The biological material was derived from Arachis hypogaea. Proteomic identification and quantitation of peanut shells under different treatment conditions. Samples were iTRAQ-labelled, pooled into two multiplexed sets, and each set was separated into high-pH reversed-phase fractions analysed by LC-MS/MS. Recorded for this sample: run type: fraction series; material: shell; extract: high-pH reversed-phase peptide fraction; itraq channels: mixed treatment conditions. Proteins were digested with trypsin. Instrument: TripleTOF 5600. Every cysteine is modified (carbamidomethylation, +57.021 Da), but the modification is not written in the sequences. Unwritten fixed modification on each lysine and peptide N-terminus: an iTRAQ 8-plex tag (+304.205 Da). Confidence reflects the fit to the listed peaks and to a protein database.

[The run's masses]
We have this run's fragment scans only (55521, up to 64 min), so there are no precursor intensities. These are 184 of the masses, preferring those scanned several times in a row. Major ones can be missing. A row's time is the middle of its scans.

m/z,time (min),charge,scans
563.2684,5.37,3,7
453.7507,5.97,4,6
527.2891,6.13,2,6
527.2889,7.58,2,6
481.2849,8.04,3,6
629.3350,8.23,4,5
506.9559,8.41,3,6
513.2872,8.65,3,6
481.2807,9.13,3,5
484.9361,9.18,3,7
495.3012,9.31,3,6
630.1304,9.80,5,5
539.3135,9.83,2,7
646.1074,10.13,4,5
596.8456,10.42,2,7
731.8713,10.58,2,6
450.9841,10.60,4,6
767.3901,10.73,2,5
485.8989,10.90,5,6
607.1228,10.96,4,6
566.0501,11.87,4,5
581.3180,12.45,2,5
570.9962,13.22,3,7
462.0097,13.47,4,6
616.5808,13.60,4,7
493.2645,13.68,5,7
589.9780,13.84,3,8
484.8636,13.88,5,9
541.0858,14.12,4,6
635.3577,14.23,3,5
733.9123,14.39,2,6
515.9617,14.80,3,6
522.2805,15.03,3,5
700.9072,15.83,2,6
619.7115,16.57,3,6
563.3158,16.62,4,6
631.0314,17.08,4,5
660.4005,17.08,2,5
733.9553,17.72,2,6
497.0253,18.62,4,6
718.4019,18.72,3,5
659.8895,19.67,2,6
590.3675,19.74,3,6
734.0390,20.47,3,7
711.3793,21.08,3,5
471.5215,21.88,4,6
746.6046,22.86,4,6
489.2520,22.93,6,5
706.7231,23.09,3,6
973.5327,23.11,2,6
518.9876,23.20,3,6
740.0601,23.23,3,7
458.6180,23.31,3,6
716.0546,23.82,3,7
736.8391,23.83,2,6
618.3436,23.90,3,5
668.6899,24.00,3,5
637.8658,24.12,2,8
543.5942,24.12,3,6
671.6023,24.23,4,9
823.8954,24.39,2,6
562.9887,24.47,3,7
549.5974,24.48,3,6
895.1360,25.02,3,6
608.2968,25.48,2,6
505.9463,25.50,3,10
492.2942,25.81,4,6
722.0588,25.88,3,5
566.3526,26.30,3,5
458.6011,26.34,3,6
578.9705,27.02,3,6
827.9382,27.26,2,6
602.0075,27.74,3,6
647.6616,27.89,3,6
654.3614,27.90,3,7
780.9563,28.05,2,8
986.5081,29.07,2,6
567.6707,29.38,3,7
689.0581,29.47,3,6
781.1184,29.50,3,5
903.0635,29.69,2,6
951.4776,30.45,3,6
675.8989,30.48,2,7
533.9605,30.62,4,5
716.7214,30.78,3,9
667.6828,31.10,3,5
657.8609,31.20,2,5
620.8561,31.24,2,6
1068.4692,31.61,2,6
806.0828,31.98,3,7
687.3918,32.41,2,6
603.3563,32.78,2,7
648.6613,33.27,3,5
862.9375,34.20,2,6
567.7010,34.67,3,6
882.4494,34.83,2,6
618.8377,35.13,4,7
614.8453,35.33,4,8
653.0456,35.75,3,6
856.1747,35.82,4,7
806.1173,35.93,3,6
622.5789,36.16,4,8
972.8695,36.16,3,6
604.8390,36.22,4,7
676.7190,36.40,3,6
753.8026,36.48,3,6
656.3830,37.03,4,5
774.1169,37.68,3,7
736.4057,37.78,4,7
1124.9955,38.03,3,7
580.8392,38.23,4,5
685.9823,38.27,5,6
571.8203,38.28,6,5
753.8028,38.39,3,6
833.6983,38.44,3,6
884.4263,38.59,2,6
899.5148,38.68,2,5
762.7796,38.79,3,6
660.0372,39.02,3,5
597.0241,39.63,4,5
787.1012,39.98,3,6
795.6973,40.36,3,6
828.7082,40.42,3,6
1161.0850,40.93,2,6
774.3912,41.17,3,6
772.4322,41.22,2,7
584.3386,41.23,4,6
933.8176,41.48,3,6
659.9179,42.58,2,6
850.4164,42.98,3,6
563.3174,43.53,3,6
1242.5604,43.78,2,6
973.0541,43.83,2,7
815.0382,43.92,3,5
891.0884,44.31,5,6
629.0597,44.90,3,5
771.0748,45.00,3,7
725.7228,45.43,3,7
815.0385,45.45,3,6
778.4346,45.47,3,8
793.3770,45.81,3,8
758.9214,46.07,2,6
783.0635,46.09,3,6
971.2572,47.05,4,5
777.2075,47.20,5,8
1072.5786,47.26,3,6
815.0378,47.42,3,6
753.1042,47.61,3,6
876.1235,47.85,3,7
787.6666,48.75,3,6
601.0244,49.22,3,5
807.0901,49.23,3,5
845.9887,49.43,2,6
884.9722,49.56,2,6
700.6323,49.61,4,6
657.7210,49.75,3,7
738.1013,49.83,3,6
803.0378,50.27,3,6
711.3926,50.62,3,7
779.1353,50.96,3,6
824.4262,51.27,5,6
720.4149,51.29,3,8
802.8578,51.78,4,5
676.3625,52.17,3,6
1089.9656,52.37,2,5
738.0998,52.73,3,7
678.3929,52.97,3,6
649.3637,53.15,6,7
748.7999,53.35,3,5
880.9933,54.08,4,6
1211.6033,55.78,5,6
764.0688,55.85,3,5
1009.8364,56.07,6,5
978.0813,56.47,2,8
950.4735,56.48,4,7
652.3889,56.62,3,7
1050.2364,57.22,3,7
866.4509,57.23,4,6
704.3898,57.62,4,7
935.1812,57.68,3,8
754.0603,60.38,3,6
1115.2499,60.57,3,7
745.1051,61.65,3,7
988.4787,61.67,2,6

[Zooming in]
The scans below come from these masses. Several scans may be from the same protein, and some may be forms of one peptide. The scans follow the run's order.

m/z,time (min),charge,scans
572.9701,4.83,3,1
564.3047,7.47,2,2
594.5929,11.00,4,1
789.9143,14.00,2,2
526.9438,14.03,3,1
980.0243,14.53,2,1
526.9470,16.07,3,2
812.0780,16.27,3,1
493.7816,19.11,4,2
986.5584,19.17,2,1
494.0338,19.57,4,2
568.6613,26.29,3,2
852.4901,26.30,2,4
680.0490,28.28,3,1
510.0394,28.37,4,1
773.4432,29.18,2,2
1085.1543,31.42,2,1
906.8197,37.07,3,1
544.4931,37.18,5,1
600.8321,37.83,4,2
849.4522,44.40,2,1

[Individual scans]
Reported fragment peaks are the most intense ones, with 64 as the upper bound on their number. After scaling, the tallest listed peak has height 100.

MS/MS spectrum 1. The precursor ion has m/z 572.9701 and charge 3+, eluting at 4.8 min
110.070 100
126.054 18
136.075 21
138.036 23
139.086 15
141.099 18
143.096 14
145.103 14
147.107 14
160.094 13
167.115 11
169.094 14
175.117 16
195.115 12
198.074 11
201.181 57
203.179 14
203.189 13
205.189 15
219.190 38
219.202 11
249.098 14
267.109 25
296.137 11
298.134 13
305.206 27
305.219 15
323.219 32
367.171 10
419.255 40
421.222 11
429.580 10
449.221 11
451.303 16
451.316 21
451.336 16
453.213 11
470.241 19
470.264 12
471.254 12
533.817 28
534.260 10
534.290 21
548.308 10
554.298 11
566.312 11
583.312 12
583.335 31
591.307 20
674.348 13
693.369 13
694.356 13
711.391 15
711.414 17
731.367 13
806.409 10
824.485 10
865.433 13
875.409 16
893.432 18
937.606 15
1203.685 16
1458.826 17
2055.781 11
Assigned peaks: 175.117 -> y_1, 470.241 -> y_4, 583.335 -> y_5, 711.391 -> y_6, 824.485 -> y_7, 419.255 -> b_1, 534.290 -> b_2, 591.307 -> b_3, 806.409 -> b_6, 893.432 -> b_7, 453.213 -> y_4-NH3, 566.312 -> y_5-NH3, 693.369 -> y_6-H2O, 694.356 -> y_6-NH3, 583.312 -> y_12-H2O^2+, 674.348 -> b_4-H2O, 731.367 -> b_5-H2O, 875.409 -> b_7-H2O, 865.433 -> a_7, 296.137 -> internal SHA, 110.070 -> imm. H
Possible identities:
  NDGTGGSIQISHAR, probability 0.99
From: (S)-2-hydroxy-acid oxidase (Ahy_B10g100474, A0A444WWV0)

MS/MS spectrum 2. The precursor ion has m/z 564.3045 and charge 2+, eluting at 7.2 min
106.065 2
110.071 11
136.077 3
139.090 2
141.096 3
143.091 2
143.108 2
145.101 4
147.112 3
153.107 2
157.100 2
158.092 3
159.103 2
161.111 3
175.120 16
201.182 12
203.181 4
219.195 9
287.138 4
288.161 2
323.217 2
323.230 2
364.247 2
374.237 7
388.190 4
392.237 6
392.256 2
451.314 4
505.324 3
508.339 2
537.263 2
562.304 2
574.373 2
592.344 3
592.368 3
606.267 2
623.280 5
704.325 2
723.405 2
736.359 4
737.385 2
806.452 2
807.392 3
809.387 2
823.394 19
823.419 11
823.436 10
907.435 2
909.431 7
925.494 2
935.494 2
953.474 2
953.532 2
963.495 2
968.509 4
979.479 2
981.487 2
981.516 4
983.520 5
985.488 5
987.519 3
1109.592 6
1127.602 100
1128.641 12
Assigned peaks: 175.120 -> y_1, 623.280 -> y_5, 736.359 -> y_6, 392.237 -> b_1, 505.324 -> b_2, 592.368 -> b_3, 723.405 -> b_4, 953.474 -> b_6, 158.092 -> y_1-NH3, 287.138 -> y_2-NH3, 388.190 -> y_3-NH3, 606.267 -> y_5-NH3, 806.452 -> b_5-H2O, 935.494 -> b_6-H2O, 364.247 -> a_1, 925.494 -> a_6, 1127.602 -> p
Possible identities:
  SISMTER, probability 0.98
From: Activator of Hsp90 ATPase AHSA1-like N-terminal domain-containing protein (Ahy_A06g026620, A0A445CL31)

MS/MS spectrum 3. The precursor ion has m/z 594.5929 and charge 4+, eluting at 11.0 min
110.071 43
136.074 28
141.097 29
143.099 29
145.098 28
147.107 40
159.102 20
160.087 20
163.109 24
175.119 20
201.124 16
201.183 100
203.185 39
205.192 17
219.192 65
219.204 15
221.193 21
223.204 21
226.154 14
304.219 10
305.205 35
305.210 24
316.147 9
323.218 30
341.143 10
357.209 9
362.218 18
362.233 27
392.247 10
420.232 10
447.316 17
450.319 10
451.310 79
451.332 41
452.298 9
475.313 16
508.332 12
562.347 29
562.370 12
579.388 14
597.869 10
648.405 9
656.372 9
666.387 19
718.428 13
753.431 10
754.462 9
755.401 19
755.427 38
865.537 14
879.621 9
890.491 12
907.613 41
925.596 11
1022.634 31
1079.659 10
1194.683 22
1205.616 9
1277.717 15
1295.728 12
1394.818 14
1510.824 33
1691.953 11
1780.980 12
Assigned peaks: 451.310 -> y_1, 753.431 -> y_4, 362.233 -> b_1, 475.313 -> b_2, 907.613 -> b_3, 1022.634 -> b_4, 1079.659 -> b_5, 1194.683 -> b_6, 1295.728 -> b_7, 1394.818 -> b_8, 755.427 -> b_9^2+, 562.347 -> y_2-NH3, 648.405 -> y_3-H2O, 1277.717 -> b_7-H2O, 1691.953 -> b_11-H2O, 890.491 -> b_12-NH3^2+, 447.316 -> a_2, 879.621 -> a_3, 316.147 -> internal N(deam)TV, 305.210 -> intact tag
Possible identities:
  GLKN(deam)GN(deam)TVDLSSQK, probability 0.98
From: Beta-galactosidase (Ahy_A08g039298, A0A445BVV8)

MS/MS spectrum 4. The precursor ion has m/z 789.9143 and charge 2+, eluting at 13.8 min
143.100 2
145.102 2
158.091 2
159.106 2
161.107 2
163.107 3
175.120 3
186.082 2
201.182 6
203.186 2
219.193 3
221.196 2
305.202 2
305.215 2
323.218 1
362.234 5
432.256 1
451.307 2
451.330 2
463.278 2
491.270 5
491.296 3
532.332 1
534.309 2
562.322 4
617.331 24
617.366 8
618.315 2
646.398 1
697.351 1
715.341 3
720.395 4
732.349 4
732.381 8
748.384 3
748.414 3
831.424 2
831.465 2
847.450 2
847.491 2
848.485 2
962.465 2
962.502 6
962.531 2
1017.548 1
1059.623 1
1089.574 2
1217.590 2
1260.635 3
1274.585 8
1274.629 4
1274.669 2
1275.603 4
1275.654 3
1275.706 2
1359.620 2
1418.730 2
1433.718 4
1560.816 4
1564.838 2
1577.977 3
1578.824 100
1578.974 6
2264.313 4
Assigned peaks: 175.120 -> y_1, 432.256 -> y_4, 617.331 -> y_6, 732.349 -> y_7, 831.424 -> y_8, 1217.590 -> y_11, 362.234 -> b_1, 491.270 -> b_2, 562.322 -> b_3, 748.384 -> b_4, 847.450 -> b_5, 962.502 -> b_6, 158.091 -> y_1-NH3, 715.341 -> y_7-NH3, 463.278 -> a_2, 534.309 -> a_3, 720.395 -> a_4
Possible identities:
  GEAWVN(deam)GQSIGR, probability 0.90
From: Beta-galactosidase (Ahy_A08g039298, A0A445BVV8)

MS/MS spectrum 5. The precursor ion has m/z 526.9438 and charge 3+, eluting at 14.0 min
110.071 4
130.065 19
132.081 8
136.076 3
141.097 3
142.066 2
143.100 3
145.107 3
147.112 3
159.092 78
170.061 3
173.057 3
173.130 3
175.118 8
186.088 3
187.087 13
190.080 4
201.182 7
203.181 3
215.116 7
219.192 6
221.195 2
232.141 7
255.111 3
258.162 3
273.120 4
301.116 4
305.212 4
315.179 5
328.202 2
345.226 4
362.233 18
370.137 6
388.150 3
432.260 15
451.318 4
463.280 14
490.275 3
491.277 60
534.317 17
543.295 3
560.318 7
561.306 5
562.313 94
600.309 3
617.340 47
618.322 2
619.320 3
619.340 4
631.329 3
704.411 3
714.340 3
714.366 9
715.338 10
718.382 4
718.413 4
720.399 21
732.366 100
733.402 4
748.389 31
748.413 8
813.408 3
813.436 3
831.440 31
Same neutral mass as scan 4, in a different charge state and at about the same time. Recurring here: that scan's b_2, b_3, b_4, y_1, y_4, y_6, y_7 and y_8.
Assigned peaks: 175.118 -> y_1, 232.141 -> y_2, 345.226 -> y_3, 432.260 -> y_4, 560.318 -> y_5, 617.340 -> y_6, 732.366 -> y_7, 831.440 -> y_8, 362.233 -> b_1, 491.277 -> b_2, 562.313 -> b_3, 748.389 -> b_4, 215.116 -> y_2-NH3, 328.202 -> y_3-NH3, 543.295 -> y_5-NH3, 600.309 -> y_6-NH3, 714.366 -> y_7-H2O, 715.338 -> y_7-NH3, 813.408 -> y_8-H2O, 463.280 -> a_2, 534.317 -> a_3, 720.399 -> a_4, 173.057 -> internal N(deam)G, 186.088 -> internal GQ, 255.111 -> internal GQS-H2O, 273.120 -> internal GQS, 301.116 -> internal N(deam)GQ, 388.150 -> internal N(deam)GQS, 159.092 -> imm. W, 305.212 -> intact tag
Possible identities:
  GEAWVN(deam)GQSIGR, probability 0.90
From: Beta-galactosidase (Ahy_A08g039298, A0A445BVV8)

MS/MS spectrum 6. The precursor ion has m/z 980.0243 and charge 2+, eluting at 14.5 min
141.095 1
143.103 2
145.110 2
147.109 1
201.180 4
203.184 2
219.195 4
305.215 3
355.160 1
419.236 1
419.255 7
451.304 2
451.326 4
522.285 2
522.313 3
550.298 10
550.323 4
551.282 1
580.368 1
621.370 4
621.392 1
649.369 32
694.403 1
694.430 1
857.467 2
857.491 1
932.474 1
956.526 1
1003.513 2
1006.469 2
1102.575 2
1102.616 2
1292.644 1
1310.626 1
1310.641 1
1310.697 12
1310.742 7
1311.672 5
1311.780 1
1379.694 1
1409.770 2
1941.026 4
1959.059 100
Assigned peaks: 451.326 -> y_1, 580.368 -> y_2, 694.403 -> y_3, 857.467 -> y_4, 956.526 -> y_5, 1310.697 -> y_9, 1409.770 -> y_10, 419.255 -> b_1, 550.298 -> b_2, 649.369 -> b_3, 932.474 -> b_6, 1003.513 -> b_7, 1102.575 -> b_8, 1379.694 -> b_10, 621.370 -> a_3, 1959.059 -> p, 355.160 -> internal PGEA, 305.215 -> intact tag
Possible identities:
  NMVPGEAVYNEK, probability 0.99
From: Mediator of RNA polymerase II transcription subunit 36a (Ahy_A03g016818, A0A445E4F1)

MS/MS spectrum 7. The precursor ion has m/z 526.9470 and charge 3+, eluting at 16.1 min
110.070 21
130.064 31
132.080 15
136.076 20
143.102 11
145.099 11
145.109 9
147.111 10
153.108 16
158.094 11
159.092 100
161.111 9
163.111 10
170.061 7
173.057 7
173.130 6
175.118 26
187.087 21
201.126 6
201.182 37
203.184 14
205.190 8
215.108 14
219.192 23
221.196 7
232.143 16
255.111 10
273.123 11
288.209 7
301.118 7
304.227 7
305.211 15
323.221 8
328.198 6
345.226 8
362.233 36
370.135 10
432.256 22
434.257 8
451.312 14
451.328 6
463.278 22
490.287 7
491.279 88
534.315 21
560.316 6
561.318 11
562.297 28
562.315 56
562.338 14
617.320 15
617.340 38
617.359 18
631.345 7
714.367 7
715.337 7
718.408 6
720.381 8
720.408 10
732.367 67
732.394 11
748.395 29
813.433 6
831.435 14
The same neutral mass as scan 4, at another charge, but 2 min later. The peaks in common include scan 4's b_2, b_3, b_4, y_1, y_4, y_6, y_7 and y_8.
Assigned peaks: 175.118 -> y_1, 232.143 -> y_2, 345.226 -> y_3, 432.256 -> y_4, 560.316 -> y_5, 617.340 -> y_6, 732.367 -> y_7, 831.435 -> y_8, 362.233 -> b_1, 491.279 -> b_2, 562.315 -> b_3, 748.395 -> b_4, 158.094 -> y_1-NH3, 328.198 -> y_3-NH3, 715.337 -> y_7-NH3, 463.278 -> a_2, 534.315 -> a_3, 173.057 -> internal N(deam)G, 173.130 -> internal SI-CO, 201.126 -> internal SI, 159.092 -> imm. W, 305.211 -> intact tag
Possible identities:
  GEAWVN(deam)GQSIGR, probability 0.99
From: Beta-galactosidase (Ahy_A08g039298, A0A445BVV8)

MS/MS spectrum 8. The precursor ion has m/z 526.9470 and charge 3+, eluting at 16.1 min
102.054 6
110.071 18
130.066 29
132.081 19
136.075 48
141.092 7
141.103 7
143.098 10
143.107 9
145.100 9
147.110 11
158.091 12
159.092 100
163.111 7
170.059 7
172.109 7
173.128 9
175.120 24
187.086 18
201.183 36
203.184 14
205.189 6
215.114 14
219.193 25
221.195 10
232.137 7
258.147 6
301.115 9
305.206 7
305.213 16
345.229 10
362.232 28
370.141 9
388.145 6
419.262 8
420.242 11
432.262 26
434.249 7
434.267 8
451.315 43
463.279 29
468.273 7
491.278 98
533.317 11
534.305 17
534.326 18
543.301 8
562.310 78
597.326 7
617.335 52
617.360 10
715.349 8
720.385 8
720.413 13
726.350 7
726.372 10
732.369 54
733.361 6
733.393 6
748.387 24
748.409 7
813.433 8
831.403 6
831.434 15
The same precursor as scan 7 and at about the same time. The peaks in common include that scan's b_4, y_1, y_2, y_3, y_4, y_6, y_7 and y_8.
Assigned peaks: 175.120 -> y_1, 232.137 -> y_2, 345.229 -> y_3, 432.262 -> y_4, 617.335 -> y_6, 732.369 -> y_7, 831.434 -> y_8, 362.232 -> b_1, 491.278 -> b_2, 562.310 -> b_3, 748.387 -> b_4, 158.091 -> y_1-NH3, 215.114 -> y_2-NH3, 715.349 -> y_7-NH3, 813.433 -> y_8-H2O, 463.279 -> a_2, 534.326 -> a_3, 258.147 -> internal SIG, 301.115 -> internal N(deam)GQ, 388.145 -> internal N(deam)GQS, 102.054 -> imm. E, 159.092 -> imm. W, 305.213 -> intact tag
Possible identities:
  GEAWVN(deam)GQSIGR, probability 0.90
From: Beta-galactosidase (Ahy_A08g039298, A0A445BVV8)

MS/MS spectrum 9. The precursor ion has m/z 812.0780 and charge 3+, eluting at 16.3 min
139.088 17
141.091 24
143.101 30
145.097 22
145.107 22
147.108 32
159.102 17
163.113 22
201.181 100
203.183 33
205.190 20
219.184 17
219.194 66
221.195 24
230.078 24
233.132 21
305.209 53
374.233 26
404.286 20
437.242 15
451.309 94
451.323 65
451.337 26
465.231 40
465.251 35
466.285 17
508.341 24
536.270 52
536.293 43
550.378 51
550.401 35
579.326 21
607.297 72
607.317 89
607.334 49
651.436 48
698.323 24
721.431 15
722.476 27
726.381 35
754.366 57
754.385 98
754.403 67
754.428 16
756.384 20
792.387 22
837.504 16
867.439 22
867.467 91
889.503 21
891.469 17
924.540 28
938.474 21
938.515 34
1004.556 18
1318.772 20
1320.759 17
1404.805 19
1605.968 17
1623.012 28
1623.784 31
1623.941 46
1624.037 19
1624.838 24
Assigned peaks: 451.323 -> y_1, 550.378 -> y_2, 651.436 -> y_3, 722.476 -> y_4, 837.504 -> y_5, 924.540 -> y_6, 465.251 -> b_1, 536.270 -> b_2, 607.317 -> b_3, 754.385 -> b_4, 867.467 -> b_5, 938.515 -> b_6, 437.242 -> a_1, 579.326 -> a_3
Possible identities:
  CAAFLANDNDNSDATVK, probability 0.99
From: Beta-galactosidase (Ahy_A08g039298, A0A445BVV8)

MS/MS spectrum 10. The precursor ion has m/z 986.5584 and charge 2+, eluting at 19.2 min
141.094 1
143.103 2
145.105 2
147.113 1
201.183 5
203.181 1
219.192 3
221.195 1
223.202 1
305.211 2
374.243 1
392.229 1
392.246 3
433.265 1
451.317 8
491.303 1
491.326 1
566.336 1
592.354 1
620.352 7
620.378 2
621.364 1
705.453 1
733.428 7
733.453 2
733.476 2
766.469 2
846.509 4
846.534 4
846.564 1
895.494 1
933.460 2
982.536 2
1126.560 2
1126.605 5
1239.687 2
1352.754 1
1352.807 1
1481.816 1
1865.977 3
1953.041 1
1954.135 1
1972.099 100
Assigned peaks: 451.317 -> y_1, 566.336 -> y_2, 766.469 -> y_4, 895.494 -> y_5, 982.536 -> y_6, 1126.605 -> y_8, 1239.687 -> y_9, 1352.754 -> y_10, 1481.816 -> y_11, 392.246 -> b_1, 491.303 -> b_2, 620.352 -> b_3, 733.428 -> b_4, 846.534 -> b_5, 592.354 -> a_3, 1972.099 -> p, 305.211 -> intact tag
Possible identities:
  SVELIGSSESIDK, probability 0.99
From: K Homology domain-containing protein (Ahy_A05g024797, A0A445D6N7)

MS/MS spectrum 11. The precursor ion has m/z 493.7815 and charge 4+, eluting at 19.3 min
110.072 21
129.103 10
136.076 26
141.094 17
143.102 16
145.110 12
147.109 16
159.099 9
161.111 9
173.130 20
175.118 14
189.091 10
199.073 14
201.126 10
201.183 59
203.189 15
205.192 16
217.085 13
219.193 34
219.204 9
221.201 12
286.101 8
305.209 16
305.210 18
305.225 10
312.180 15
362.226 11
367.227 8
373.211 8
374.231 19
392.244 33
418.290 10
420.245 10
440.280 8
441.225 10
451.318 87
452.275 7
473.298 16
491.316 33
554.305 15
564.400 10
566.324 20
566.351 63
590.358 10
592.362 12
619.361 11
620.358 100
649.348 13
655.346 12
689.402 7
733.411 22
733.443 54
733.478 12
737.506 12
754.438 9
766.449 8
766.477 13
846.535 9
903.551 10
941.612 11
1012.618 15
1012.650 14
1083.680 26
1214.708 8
Same neutral mass as scan 10, at another charge and at about the same time. Shared peaks include that scan's b_1, b_3, b_4, b_5 and y_1.
Assigned peaks: 451.318 -> y_1, 566.351 -> y_2, 766.449 -> y_4, 392.244 -> b_1, 491.316 -> b_2, 620.358 -> b_3, 733.443 -> b_4, 846.535 -> b_5, 903.551 -> b_6, 473.298 -> b_2-H2O, 592.362 -> a_3
Possible identities:
  SVELIGSSESIDK, probability 0.99
From: K Homology domain-containing protein (Ahy_A05g024797, A0A445D6N7)
Likely interfering peptide: KFGAAMVTLEHR, charge 4, m/z 492.79; its peaks: 312.180 -> y_2, 441.225 -> y_3, 554.305 -> y_4, 941.612 -> b_3, 1012.650 -> b_4, 1083.680 -> b_5

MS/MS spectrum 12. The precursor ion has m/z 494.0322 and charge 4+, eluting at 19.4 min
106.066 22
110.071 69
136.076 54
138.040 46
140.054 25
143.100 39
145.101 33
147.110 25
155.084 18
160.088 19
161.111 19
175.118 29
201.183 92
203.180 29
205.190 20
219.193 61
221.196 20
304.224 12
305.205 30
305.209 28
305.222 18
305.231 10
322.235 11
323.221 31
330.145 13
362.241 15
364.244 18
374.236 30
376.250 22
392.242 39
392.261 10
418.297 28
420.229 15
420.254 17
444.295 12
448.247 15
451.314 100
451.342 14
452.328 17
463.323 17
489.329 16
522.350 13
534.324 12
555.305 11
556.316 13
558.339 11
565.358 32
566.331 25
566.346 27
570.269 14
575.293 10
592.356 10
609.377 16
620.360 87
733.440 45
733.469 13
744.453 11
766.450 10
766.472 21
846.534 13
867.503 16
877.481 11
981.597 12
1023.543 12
Assigned peaks: 451.314 -> y_1, 566.346 -> y_2, 766.472 -> y_4, 448.247 -> y_5^2+, 392.242 -> b_1, 620.360 -> b_3, 733.440 -> b_4, 846.534 -> b_5, 877.481 -> y_5-H2O, 364.244 -> a_1, 463.323 -> a_2, 592.356 -> a_3
Possible identities:
  SVELIGSSESIDK selected as M+1, probability 0.99
From: K Homology domain-containing protein (Ahy_A05g024797, A0A445D6N7)

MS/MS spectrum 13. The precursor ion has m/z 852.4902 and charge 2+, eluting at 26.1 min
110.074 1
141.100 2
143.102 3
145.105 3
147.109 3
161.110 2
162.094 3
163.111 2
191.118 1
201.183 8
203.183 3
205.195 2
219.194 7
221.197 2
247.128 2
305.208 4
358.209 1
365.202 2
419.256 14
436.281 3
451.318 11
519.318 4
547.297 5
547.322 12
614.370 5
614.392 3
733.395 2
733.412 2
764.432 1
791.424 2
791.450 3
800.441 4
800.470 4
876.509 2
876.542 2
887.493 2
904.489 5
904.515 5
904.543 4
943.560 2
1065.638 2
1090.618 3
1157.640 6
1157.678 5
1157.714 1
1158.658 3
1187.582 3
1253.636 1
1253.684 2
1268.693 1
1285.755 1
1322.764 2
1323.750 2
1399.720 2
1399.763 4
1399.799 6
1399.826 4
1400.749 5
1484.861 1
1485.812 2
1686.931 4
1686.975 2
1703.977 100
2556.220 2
Assigned peaks: 451.318 -> y_1, 614.392 -> y_2, 800.470 -> y_3, 1157.678 -> y_6, 1285.755 -> y_7, 419.256 -> b_1, 547.322 -> b_2, 791.424 -> b_4, 904.515 -> b_5, 1090.618 -> b_6, 1253.684 -> b_7, 1268.693 -> y_7-NH3, 887.493 -> b_5-NH3, 519.318 -> a_2
Possible identities:
  NQPFIWYK, probability 0.99
From: Beta-galactosidase (Ahy_A08g039298, A0A445BVV8)

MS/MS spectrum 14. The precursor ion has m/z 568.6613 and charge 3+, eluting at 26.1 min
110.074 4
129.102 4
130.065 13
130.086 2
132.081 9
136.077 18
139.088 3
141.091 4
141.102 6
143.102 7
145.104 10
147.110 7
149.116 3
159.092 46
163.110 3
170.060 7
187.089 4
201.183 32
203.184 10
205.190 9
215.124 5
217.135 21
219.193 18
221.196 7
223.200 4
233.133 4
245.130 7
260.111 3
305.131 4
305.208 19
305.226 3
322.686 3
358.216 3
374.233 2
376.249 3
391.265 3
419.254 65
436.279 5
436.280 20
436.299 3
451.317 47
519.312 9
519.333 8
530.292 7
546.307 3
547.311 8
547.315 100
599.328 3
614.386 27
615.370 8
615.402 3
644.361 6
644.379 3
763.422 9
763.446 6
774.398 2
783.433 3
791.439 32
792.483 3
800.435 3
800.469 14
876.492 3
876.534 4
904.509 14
Same neutral mass as scan 13, in a different charge state and at about the same time. The peaks in common include scan 13's b_1, b_2, b_4, b_5, y_1, y_2 and y_3.
Assigned peaks: 451.317 -> y_1, 614.386 -> y_2, 800.469 -> y_3, 419.254 -> b_1, 547.315 -> b_2, 644.361 -> b_3, 791.439 -> b_4, 904.509 -> b_5, 783.433 -> y_3-NH3, 530.292 -> b_2-NH3, 774.398 -> b_4-NH3, 391.265 -> a_1, 519.312 -> a_2, 217.135 -> internal PF-CO, 245.130 -> internal PF, 136.077 -> imm. Y, 159.092 -> imm. W
Possible identities:
  NQPFIWYK, probability 0.99
From: Beta-galactosidase (Ahy_A08g039298, A0A445BVV8)

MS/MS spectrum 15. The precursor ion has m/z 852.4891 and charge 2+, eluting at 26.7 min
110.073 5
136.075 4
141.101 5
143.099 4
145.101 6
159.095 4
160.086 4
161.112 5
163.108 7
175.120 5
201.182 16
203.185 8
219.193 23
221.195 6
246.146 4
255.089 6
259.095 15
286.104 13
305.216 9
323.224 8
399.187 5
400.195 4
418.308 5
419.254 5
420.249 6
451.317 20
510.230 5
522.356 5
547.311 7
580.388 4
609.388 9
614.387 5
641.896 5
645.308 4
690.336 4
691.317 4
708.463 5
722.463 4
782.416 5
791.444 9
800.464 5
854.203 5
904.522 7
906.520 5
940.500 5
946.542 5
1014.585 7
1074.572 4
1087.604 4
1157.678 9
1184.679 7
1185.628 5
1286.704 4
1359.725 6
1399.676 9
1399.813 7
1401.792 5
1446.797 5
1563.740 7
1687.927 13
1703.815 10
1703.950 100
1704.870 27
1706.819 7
Same neutral mass as scan 14, in a different charge state. Recurring here: that scan's b_1, b_2, b_4, b_5, y_1, y_2 and y_3.
Assigned peaks: 451.317 -> y_1, 614.387 -> y_2, 800.464 -> y_3, 1157.678 -> y_6, 419.254 -> b_1, 547.311 -> b_2, 791.444 -> b_4, 904.522 -> b_5, 136.075 -> imm. Y, 305.216 -> intact tag
Possible identities:
  NQPFIWYK, probability 0.90
From: Beta-galactosidase (Ahy_A08g039298, A0A445BVV8)

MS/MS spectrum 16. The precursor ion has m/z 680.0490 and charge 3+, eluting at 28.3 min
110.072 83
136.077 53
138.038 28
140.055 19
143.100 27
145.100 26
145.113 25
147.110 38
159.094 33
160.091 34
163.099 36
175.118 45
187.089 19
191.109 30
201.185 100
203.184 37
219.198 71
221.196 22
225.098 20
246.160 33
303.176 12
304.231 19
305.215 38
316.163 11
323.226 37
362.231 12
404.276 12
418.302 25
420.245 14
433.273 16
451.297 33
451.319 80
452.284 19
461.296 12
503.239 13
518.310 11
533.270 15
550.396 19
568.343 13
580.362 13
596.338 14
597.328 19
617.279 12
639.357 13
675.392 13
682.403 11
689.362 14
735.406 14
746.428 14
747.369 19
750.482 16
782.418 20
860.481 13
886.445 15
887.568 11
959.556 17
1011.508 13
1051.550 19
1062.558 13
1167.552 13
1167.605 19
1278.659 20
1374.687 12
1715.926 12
Assigned peaks: 451.319 -> y_1, 550.396 -> y_2, 887.568 -> y_5, 452.284 -> b_1, 596.338 -> b_3, 782.418 -> b_4, 1374.687 -> b_10, 568.343 -> a_3, 110.072 -> imm. H, 159.094 -> imm. W, 305.215 -> intact tag
Possible identities:
  FGSWPDGVHSLVK selected as M+1, probability 0.75
From: Activator of Hsp90 ATPase AHSA1-like N-terminal domain-containing protein (Ahy_A06g026620, A0A445CL31), if the peptide is right

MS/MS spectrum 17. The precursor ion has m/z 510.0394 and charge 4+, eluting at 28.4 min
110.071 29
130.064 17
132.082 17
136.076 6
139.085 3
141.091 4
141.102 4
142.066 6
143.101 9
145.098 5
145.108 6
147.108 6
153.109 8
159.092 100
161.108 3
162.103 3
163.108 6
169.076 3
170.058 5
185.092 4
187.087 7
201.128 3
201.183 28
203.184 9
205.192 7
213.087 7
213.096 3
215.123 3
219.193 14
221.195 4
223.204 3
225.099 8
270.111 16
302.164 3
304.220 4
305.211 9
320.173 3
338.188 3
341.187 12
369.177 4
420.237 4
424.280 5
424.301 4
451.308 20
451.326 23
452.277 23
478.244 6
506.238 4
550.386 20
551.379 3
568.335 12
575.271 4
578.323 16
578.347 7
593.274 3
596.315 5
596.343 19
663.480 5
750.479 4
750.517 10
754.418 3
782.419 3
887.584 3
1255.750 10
Assigned peaks: 451.326 -> y_1, 550.386 -> y_2, 663.480 -> y_3, 750.517 -> y_4, 887.584 -> y_5, 1255.750 -> y_9, 452.277 -> b_1, 596.343 -> b_3, 782.419 -> b_4, 578.323 -> b_3-H2O, 424.301 -> a_1, 568.335 -> a_3, 201.128 -> internal SL, 225.099 -> internal HS, 270.111 -> internal PDG, 338.188 -> internal HSL, 593.274 -> internal PDGVHS, 110.071 -> imm. H, 159.092 -> imm. W
Possible identities:
  FGSWPDGVHSLVK, probability 0.99
From: Activator of Hsp90 ATPase AHSA1-like N-terminal domain-containing protein (Ahy_A06g026620, A0A445CL31)

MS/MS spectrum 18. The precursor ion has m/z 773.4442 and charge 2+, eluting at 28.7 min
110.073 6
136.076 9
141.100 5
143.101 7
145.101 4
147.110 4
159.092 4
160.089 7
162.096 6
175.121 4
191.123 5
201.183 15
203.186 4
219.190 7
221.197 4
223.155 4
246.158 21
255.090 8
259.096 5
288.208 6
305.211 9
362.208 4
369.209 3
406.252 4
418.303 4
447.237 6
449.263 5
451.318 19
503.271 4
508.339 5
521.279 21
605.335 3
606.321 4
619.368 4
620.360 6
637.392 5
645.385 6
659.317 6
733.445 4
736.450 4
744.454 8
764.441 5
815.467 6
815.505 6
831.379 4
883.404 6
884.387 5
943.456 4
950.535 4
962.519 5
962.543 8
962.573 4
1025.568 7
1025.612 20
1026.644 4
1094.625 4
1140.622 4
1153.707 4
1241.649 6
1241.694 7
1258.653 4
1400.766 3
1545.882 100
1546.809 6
Assigned peaks: 175.121 -> y_1, 246.158 -> y_2, 1025.612 -> y_9, 1140.622 -> y_10, 521.279 -> b_2, 620.360 -> b_3, 733.445 -> b_4, 503.271 -> b_2-H2O, 764.441 -> p-H2O^2+, 1545.882 -> p
Possible identities:
  TN(deam)VIPIIEDAR, probability 0.99
From: Mediator of RNA polymerase II transcription subunit 36a (Ahy_A03g016818, A0A445E4F1)

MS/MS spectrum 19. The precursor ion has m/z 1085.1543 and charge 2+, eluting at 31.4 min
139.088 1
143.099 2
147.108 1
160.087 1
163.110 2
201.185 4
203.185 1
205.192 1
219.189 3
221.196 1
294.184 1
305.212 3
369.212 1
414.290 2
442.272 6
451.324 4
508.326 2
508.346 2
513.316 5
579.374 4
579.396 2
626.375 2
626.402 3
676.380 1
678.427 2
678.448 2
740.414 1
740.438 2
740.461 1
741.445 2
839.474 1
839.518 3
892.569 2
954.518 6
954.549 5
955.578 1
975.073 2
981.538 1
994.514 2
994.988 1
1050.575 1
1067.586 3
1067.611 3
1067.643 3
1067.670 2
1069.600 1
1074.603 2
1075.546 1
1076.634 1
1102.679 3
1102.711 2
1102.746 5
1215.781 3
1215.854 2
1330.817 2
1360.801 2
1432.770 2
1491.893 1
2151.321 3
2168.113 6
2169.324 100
Assigned peaks: 451.324 -> y_1, 508.346 -> y_2, 579.374 -> y_3, 678.448 -> y_4, 892.569 -> y_6, 1102.711 -> y_8, 1215.781 -> y_9, 1330.817 -> y_10, 442.272 -> b_1, 513.316 -> b_2, 626.402 -> b_3, 740.438 -> b_4, 839.518 -> b_5, 954.518 -> b_6, 1067.611 -> b_7, 1491.893 -> b_11, 1050.575 -> b_7-NH3, 1360.801 -> b_10-H2O, 1076.634 -> p-NH3^2+, 2169.324 -> p, 305.212 -> intact tag
Possible identities:
  HALNVDIPITLVAGK, probability 0.90
From: Beta-galactosidase (Ahy_A08g039298, A0A445BVV8)

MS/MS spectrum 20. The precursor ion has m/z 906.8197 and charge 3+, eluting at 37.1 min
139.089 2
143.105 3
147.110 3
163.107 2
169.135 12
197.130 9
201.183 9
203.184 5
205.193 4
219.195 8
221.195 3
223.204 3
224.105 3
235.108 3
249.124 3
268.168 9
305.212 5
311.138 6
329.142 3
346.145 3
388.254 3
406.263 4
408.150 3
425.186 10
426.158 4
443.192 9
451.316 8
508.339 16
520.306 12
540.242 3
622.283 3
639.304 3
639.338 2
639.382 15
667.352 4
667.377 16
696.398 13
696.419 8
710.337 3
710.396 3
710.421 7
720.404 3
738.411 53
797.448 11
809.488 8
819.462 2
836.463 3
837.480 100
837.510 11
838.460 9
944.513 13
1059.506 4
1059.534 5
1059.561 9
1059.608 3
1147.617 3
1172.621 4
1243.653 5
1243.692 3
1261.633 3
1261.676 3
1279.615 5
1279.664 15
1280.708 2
Assigned peaks: 451.316 -> y_1, 508.339 -> y_2, 639.382 -> y_3, 696.398 -> y_4, 797.448 -> y_5, 944.513 -> y_6, 1059.534 -> y_7, 1172.621 -> y_8, 1243.653 -> y_9, 720.404 -> y_11^2+, 406.263 -> b_1, 520.306 -> b_2, 667.377 -> b_3, 738.411 -> b_4, 837.480 -> b_5, 1279.664 -> b_10, 819.462 -> b_5-H2O, 1147.617 -> b_9-H2O, 1261.633 -> b_10-H2O, 809.488 -> a_5, 169.135 -> internal VP-CO, 197.130 -> internal VP, 249.124 -> internal FT, 268.168 -> internal AVP, 443.192 -> internal PSGSN, 540.242 -> internal PSGSNP, 305.212 -> intact tag
Possible identities:
  TNFAVPSGSNPVAIDFTGMGK, probability 0.99
From: Beta-galactosidase (Ahy_A08g039298, A0A445BVV8)

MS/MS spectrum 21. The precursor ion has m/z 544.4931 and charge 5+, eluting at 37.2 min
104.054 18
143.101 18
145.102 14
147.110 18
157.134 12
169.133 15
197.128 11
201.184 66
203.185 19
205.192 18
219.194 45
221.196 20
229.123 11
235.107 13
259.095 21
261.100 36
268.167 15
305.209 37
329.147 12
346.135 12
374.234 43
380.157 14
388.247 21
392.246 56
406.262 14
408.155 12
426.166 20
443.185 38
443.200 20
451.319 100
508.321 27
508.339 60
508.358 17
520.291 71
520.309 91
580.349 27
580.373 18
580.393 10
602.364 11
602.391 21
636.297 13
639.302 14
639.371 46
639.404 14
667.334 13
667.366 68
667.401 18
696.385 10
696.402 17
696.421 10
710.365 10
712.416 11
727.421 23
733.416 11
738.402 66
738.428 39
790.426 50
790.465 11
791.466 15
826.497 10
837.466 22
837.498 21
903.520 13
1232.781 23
Same neutral mass as scan 20, at another charge and at about the same time. The peaks in common include scan 20's b_2, b_3, b_4, b_5, y_1, y_2, y_3 and y_4.
Assigned peaks: 451.319 -> y_1, 508.339 -> y_2, 639.371 -> y_3, 696.402 -> y_4, 406.262 -> b_1, 520.309 -> b_2, 667.366 -> b_3, 738.402 -> b_4, 837.466 -> b_5, 268.167 -> internal AVP, 329.147 -> internal PSGS, 346.135 -> internal SGSN, 443.185 -> internal PSGSN, 104.054 -> imm. M
Possible identities:
  TNFAVPSGSNPVAIDFTGMGK, probability 0.90
From: Beta-galactosidase (Ahy_A08g039298, A0A445BVV8)

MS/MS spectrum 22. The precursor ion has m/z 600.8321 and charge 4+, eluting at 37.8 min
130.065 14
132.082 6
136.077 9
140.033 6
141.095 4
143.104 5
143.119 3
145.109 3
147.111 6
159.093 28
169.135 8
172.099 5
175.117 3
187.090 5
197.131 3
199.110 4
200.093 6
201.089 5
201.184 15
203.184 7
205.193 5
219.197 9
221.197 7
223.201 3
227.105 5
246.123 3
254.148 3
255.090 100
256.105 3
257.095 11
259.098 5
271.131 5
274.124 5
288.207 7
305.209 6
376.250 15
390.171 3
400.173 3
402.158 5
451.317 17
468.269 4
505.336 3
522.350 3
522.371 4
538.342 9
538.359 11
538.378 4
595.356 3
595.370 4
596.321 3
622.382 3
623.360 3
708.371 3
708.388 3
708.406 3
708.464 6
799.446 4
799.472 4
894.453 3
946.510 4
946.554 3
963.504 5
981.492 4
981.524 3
Assigned peaks: 451.317 -> y_1, 538.342 -> y_2, 708.464 -> y_4, 376.250 -> b_1, 708.388 -> b_5, 894.453 -> b_6, 981.492 -> b_7, 596.321 -> p-H2O^4+, 159.093 -> imm. W
Possible identities:
  ASTSGWSWISEPVGISK, probability 0.80
From: Beta-galactosidase (Ahy_A08g039298, A0A445BVV8), if the peptide is right

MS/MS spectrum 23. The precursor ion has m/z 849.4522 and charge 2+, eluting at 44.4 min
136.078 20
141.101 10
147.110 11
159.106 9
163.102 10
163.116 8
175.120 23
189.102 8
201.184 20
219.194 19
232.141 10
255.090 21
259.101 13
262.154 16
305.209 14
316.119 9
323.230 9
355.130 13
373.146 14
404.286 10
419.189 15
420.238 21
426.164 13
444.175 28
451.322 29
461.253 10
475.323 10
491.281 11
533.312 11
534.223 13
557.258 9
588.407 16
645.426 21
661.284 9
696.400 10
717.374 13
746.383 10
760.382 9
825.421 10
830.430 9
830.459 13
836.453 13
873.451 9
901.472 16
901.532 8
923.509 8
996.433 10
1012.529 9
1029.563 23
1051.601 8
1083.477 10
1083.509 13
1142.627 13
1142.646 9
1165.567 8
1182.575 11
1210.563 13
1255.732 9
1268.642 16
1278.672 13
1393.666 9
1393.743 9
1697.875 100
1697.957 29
Assigned peaks: 175.120 -> y_1, 419.189 -> y_3, 534.223 -> y_4, 760.382 -> y_6, 873.451 -> y_7, 1165.567 -> y_9, 1278.672 -> y_10, 420.238 -> b_1, 696.400 -> b_3, 825.421 -> b_4, 1051.601 -> b_6, 136.078 -> imm. Y
Possible identities:
  DLYEILLDEN(deam)R, probability 0.98
From: Activator of Hsp90 ATPase AHSA1-like N-terminal domain-containing protein (Ahy_A06g026620, A0A445CL31)

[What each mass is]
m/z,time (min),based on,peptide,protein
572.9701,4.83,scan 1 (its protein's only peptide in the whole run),NDGTGGSIQISHAR,(S)-2-hydroxy-acid oxidase (A0A444WWV0) (rests on one peptide)
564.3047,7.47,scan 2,SISMTER,Activator of Hsp90 ATPase AHSA1-like N-terminal domain-containing protein (A0A445CL31)
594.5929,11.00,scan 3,GLKN(deam)GN(deam)TVDLSSQK,Beta-galactosidase (A0A445BVV8)
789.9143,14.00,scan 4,GEAWVN(deam)GQSIGR,Beta-galactosidase (A0A445BVV8)
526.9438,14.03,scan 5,GEAWVN(deam)GQSIGR,Beta-galactosidase (A0A445BVV8)
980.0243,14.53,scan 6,NMVPGEAVYNEK,Mediator of RNA polymerase II transcription subunit 36a (A0A445E4F1)
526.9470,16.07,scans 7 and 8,GEAWVN(deam)GQSIGR,Beta-galactosidase (A0A445BVV8)
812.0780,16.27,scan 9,CAAFLANDNDNSDATVK,Beta-galactosidase (A0A445BVV8)
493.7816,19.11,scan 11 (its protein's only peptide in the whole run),SVELIGSSESIDK,K Homology domain-containing protein (A0A445D6N7) (rests on one peptide)
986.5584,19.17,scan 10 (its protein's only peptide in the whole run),SVELIGSSESIDK,K Homology domain-containing protein (A0A445D6N7) (rests on one peptide)
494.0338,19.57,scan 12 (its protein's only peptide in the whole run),SVELIGSSESIDK selected as M+1,K Homology domain-containing protein (A0A445D6N7) (rests on one peptide)
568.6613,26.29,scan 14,NQPFIWYK,Beta-galactosidase (A0A445BVV8)
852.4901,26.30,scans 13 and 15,NQPFIWYK,Beta-galactosidase (A0A445BVV8)
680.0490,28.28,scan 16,FGSWPDGVHSLVK selected as M+1 (uncertain),"Activator of Hsp90 ATPase AHSA1-like N-terminal domain-containing protein (A0A445CL31), if the peptide is right"
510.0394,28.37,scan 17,FGSWPDGVHSLVK,Activator of Hsp90 ATPase AHSA1-like N-terminal domain-containing protein (A0A445CL31)
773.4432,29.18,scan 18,TN(deam)VIPIIEDAR,Mediator of RNA polymerase II transcription subunit 36a (A0A445E4F1)
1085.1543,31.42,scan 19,HALNVDIPITLVAGK,Beta-galactosidase (A0A445BVV8)
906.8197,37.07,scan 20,TNFAVPSGSNPVAIDFTGMGK,Beta-galactosidase (A0A445BVV8)
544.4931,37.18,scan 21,TNFAVPSGSNPVAIDFTGMGK,Beta-galactosidase (A0A445BVV8)
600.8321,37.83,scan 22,ASTSGWSWISEPVGISK (uncertain),"Beta-galactosidase (A0A445BVV8), if the peptide is right"
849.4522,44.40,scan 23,DLYEILLDEN(deam)R,Activator of Hsp90 ATPase AHSA1-like N-terminal domain-containing protein (A0A445CL31)

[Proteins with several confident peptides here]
- Scans 2, 17 and 23: 3 peptides of Activator of Hsp90 ATPase AHSA1-like N-terminal domain-containing protein (Ahy_A06g026620, A0A445CL31). These scans cover residues 224-230, 237-247 and 292-304 of its 359 residues. Scan 16 may belong here too.
- Scans 3, 4, 5, 7, 8, 9, 13, 14, 15, 19, 20 and 21: 6 peptides of Beta-galactosidase (Ahy_A08g039298, A0A445BVV8). These scans cover residues 388-404, 548-562, 596-609 and 640-680 of its 865 residues. Scan 22 may belong here too.
- Scans 6 and 18: 2 peptides of Mediator of RNA polymerase II transcription subunit 36a (Ahy_A03g016818, A0A445E4F1). These scans cover residues 95-106 and 194-204 of its 309 residues.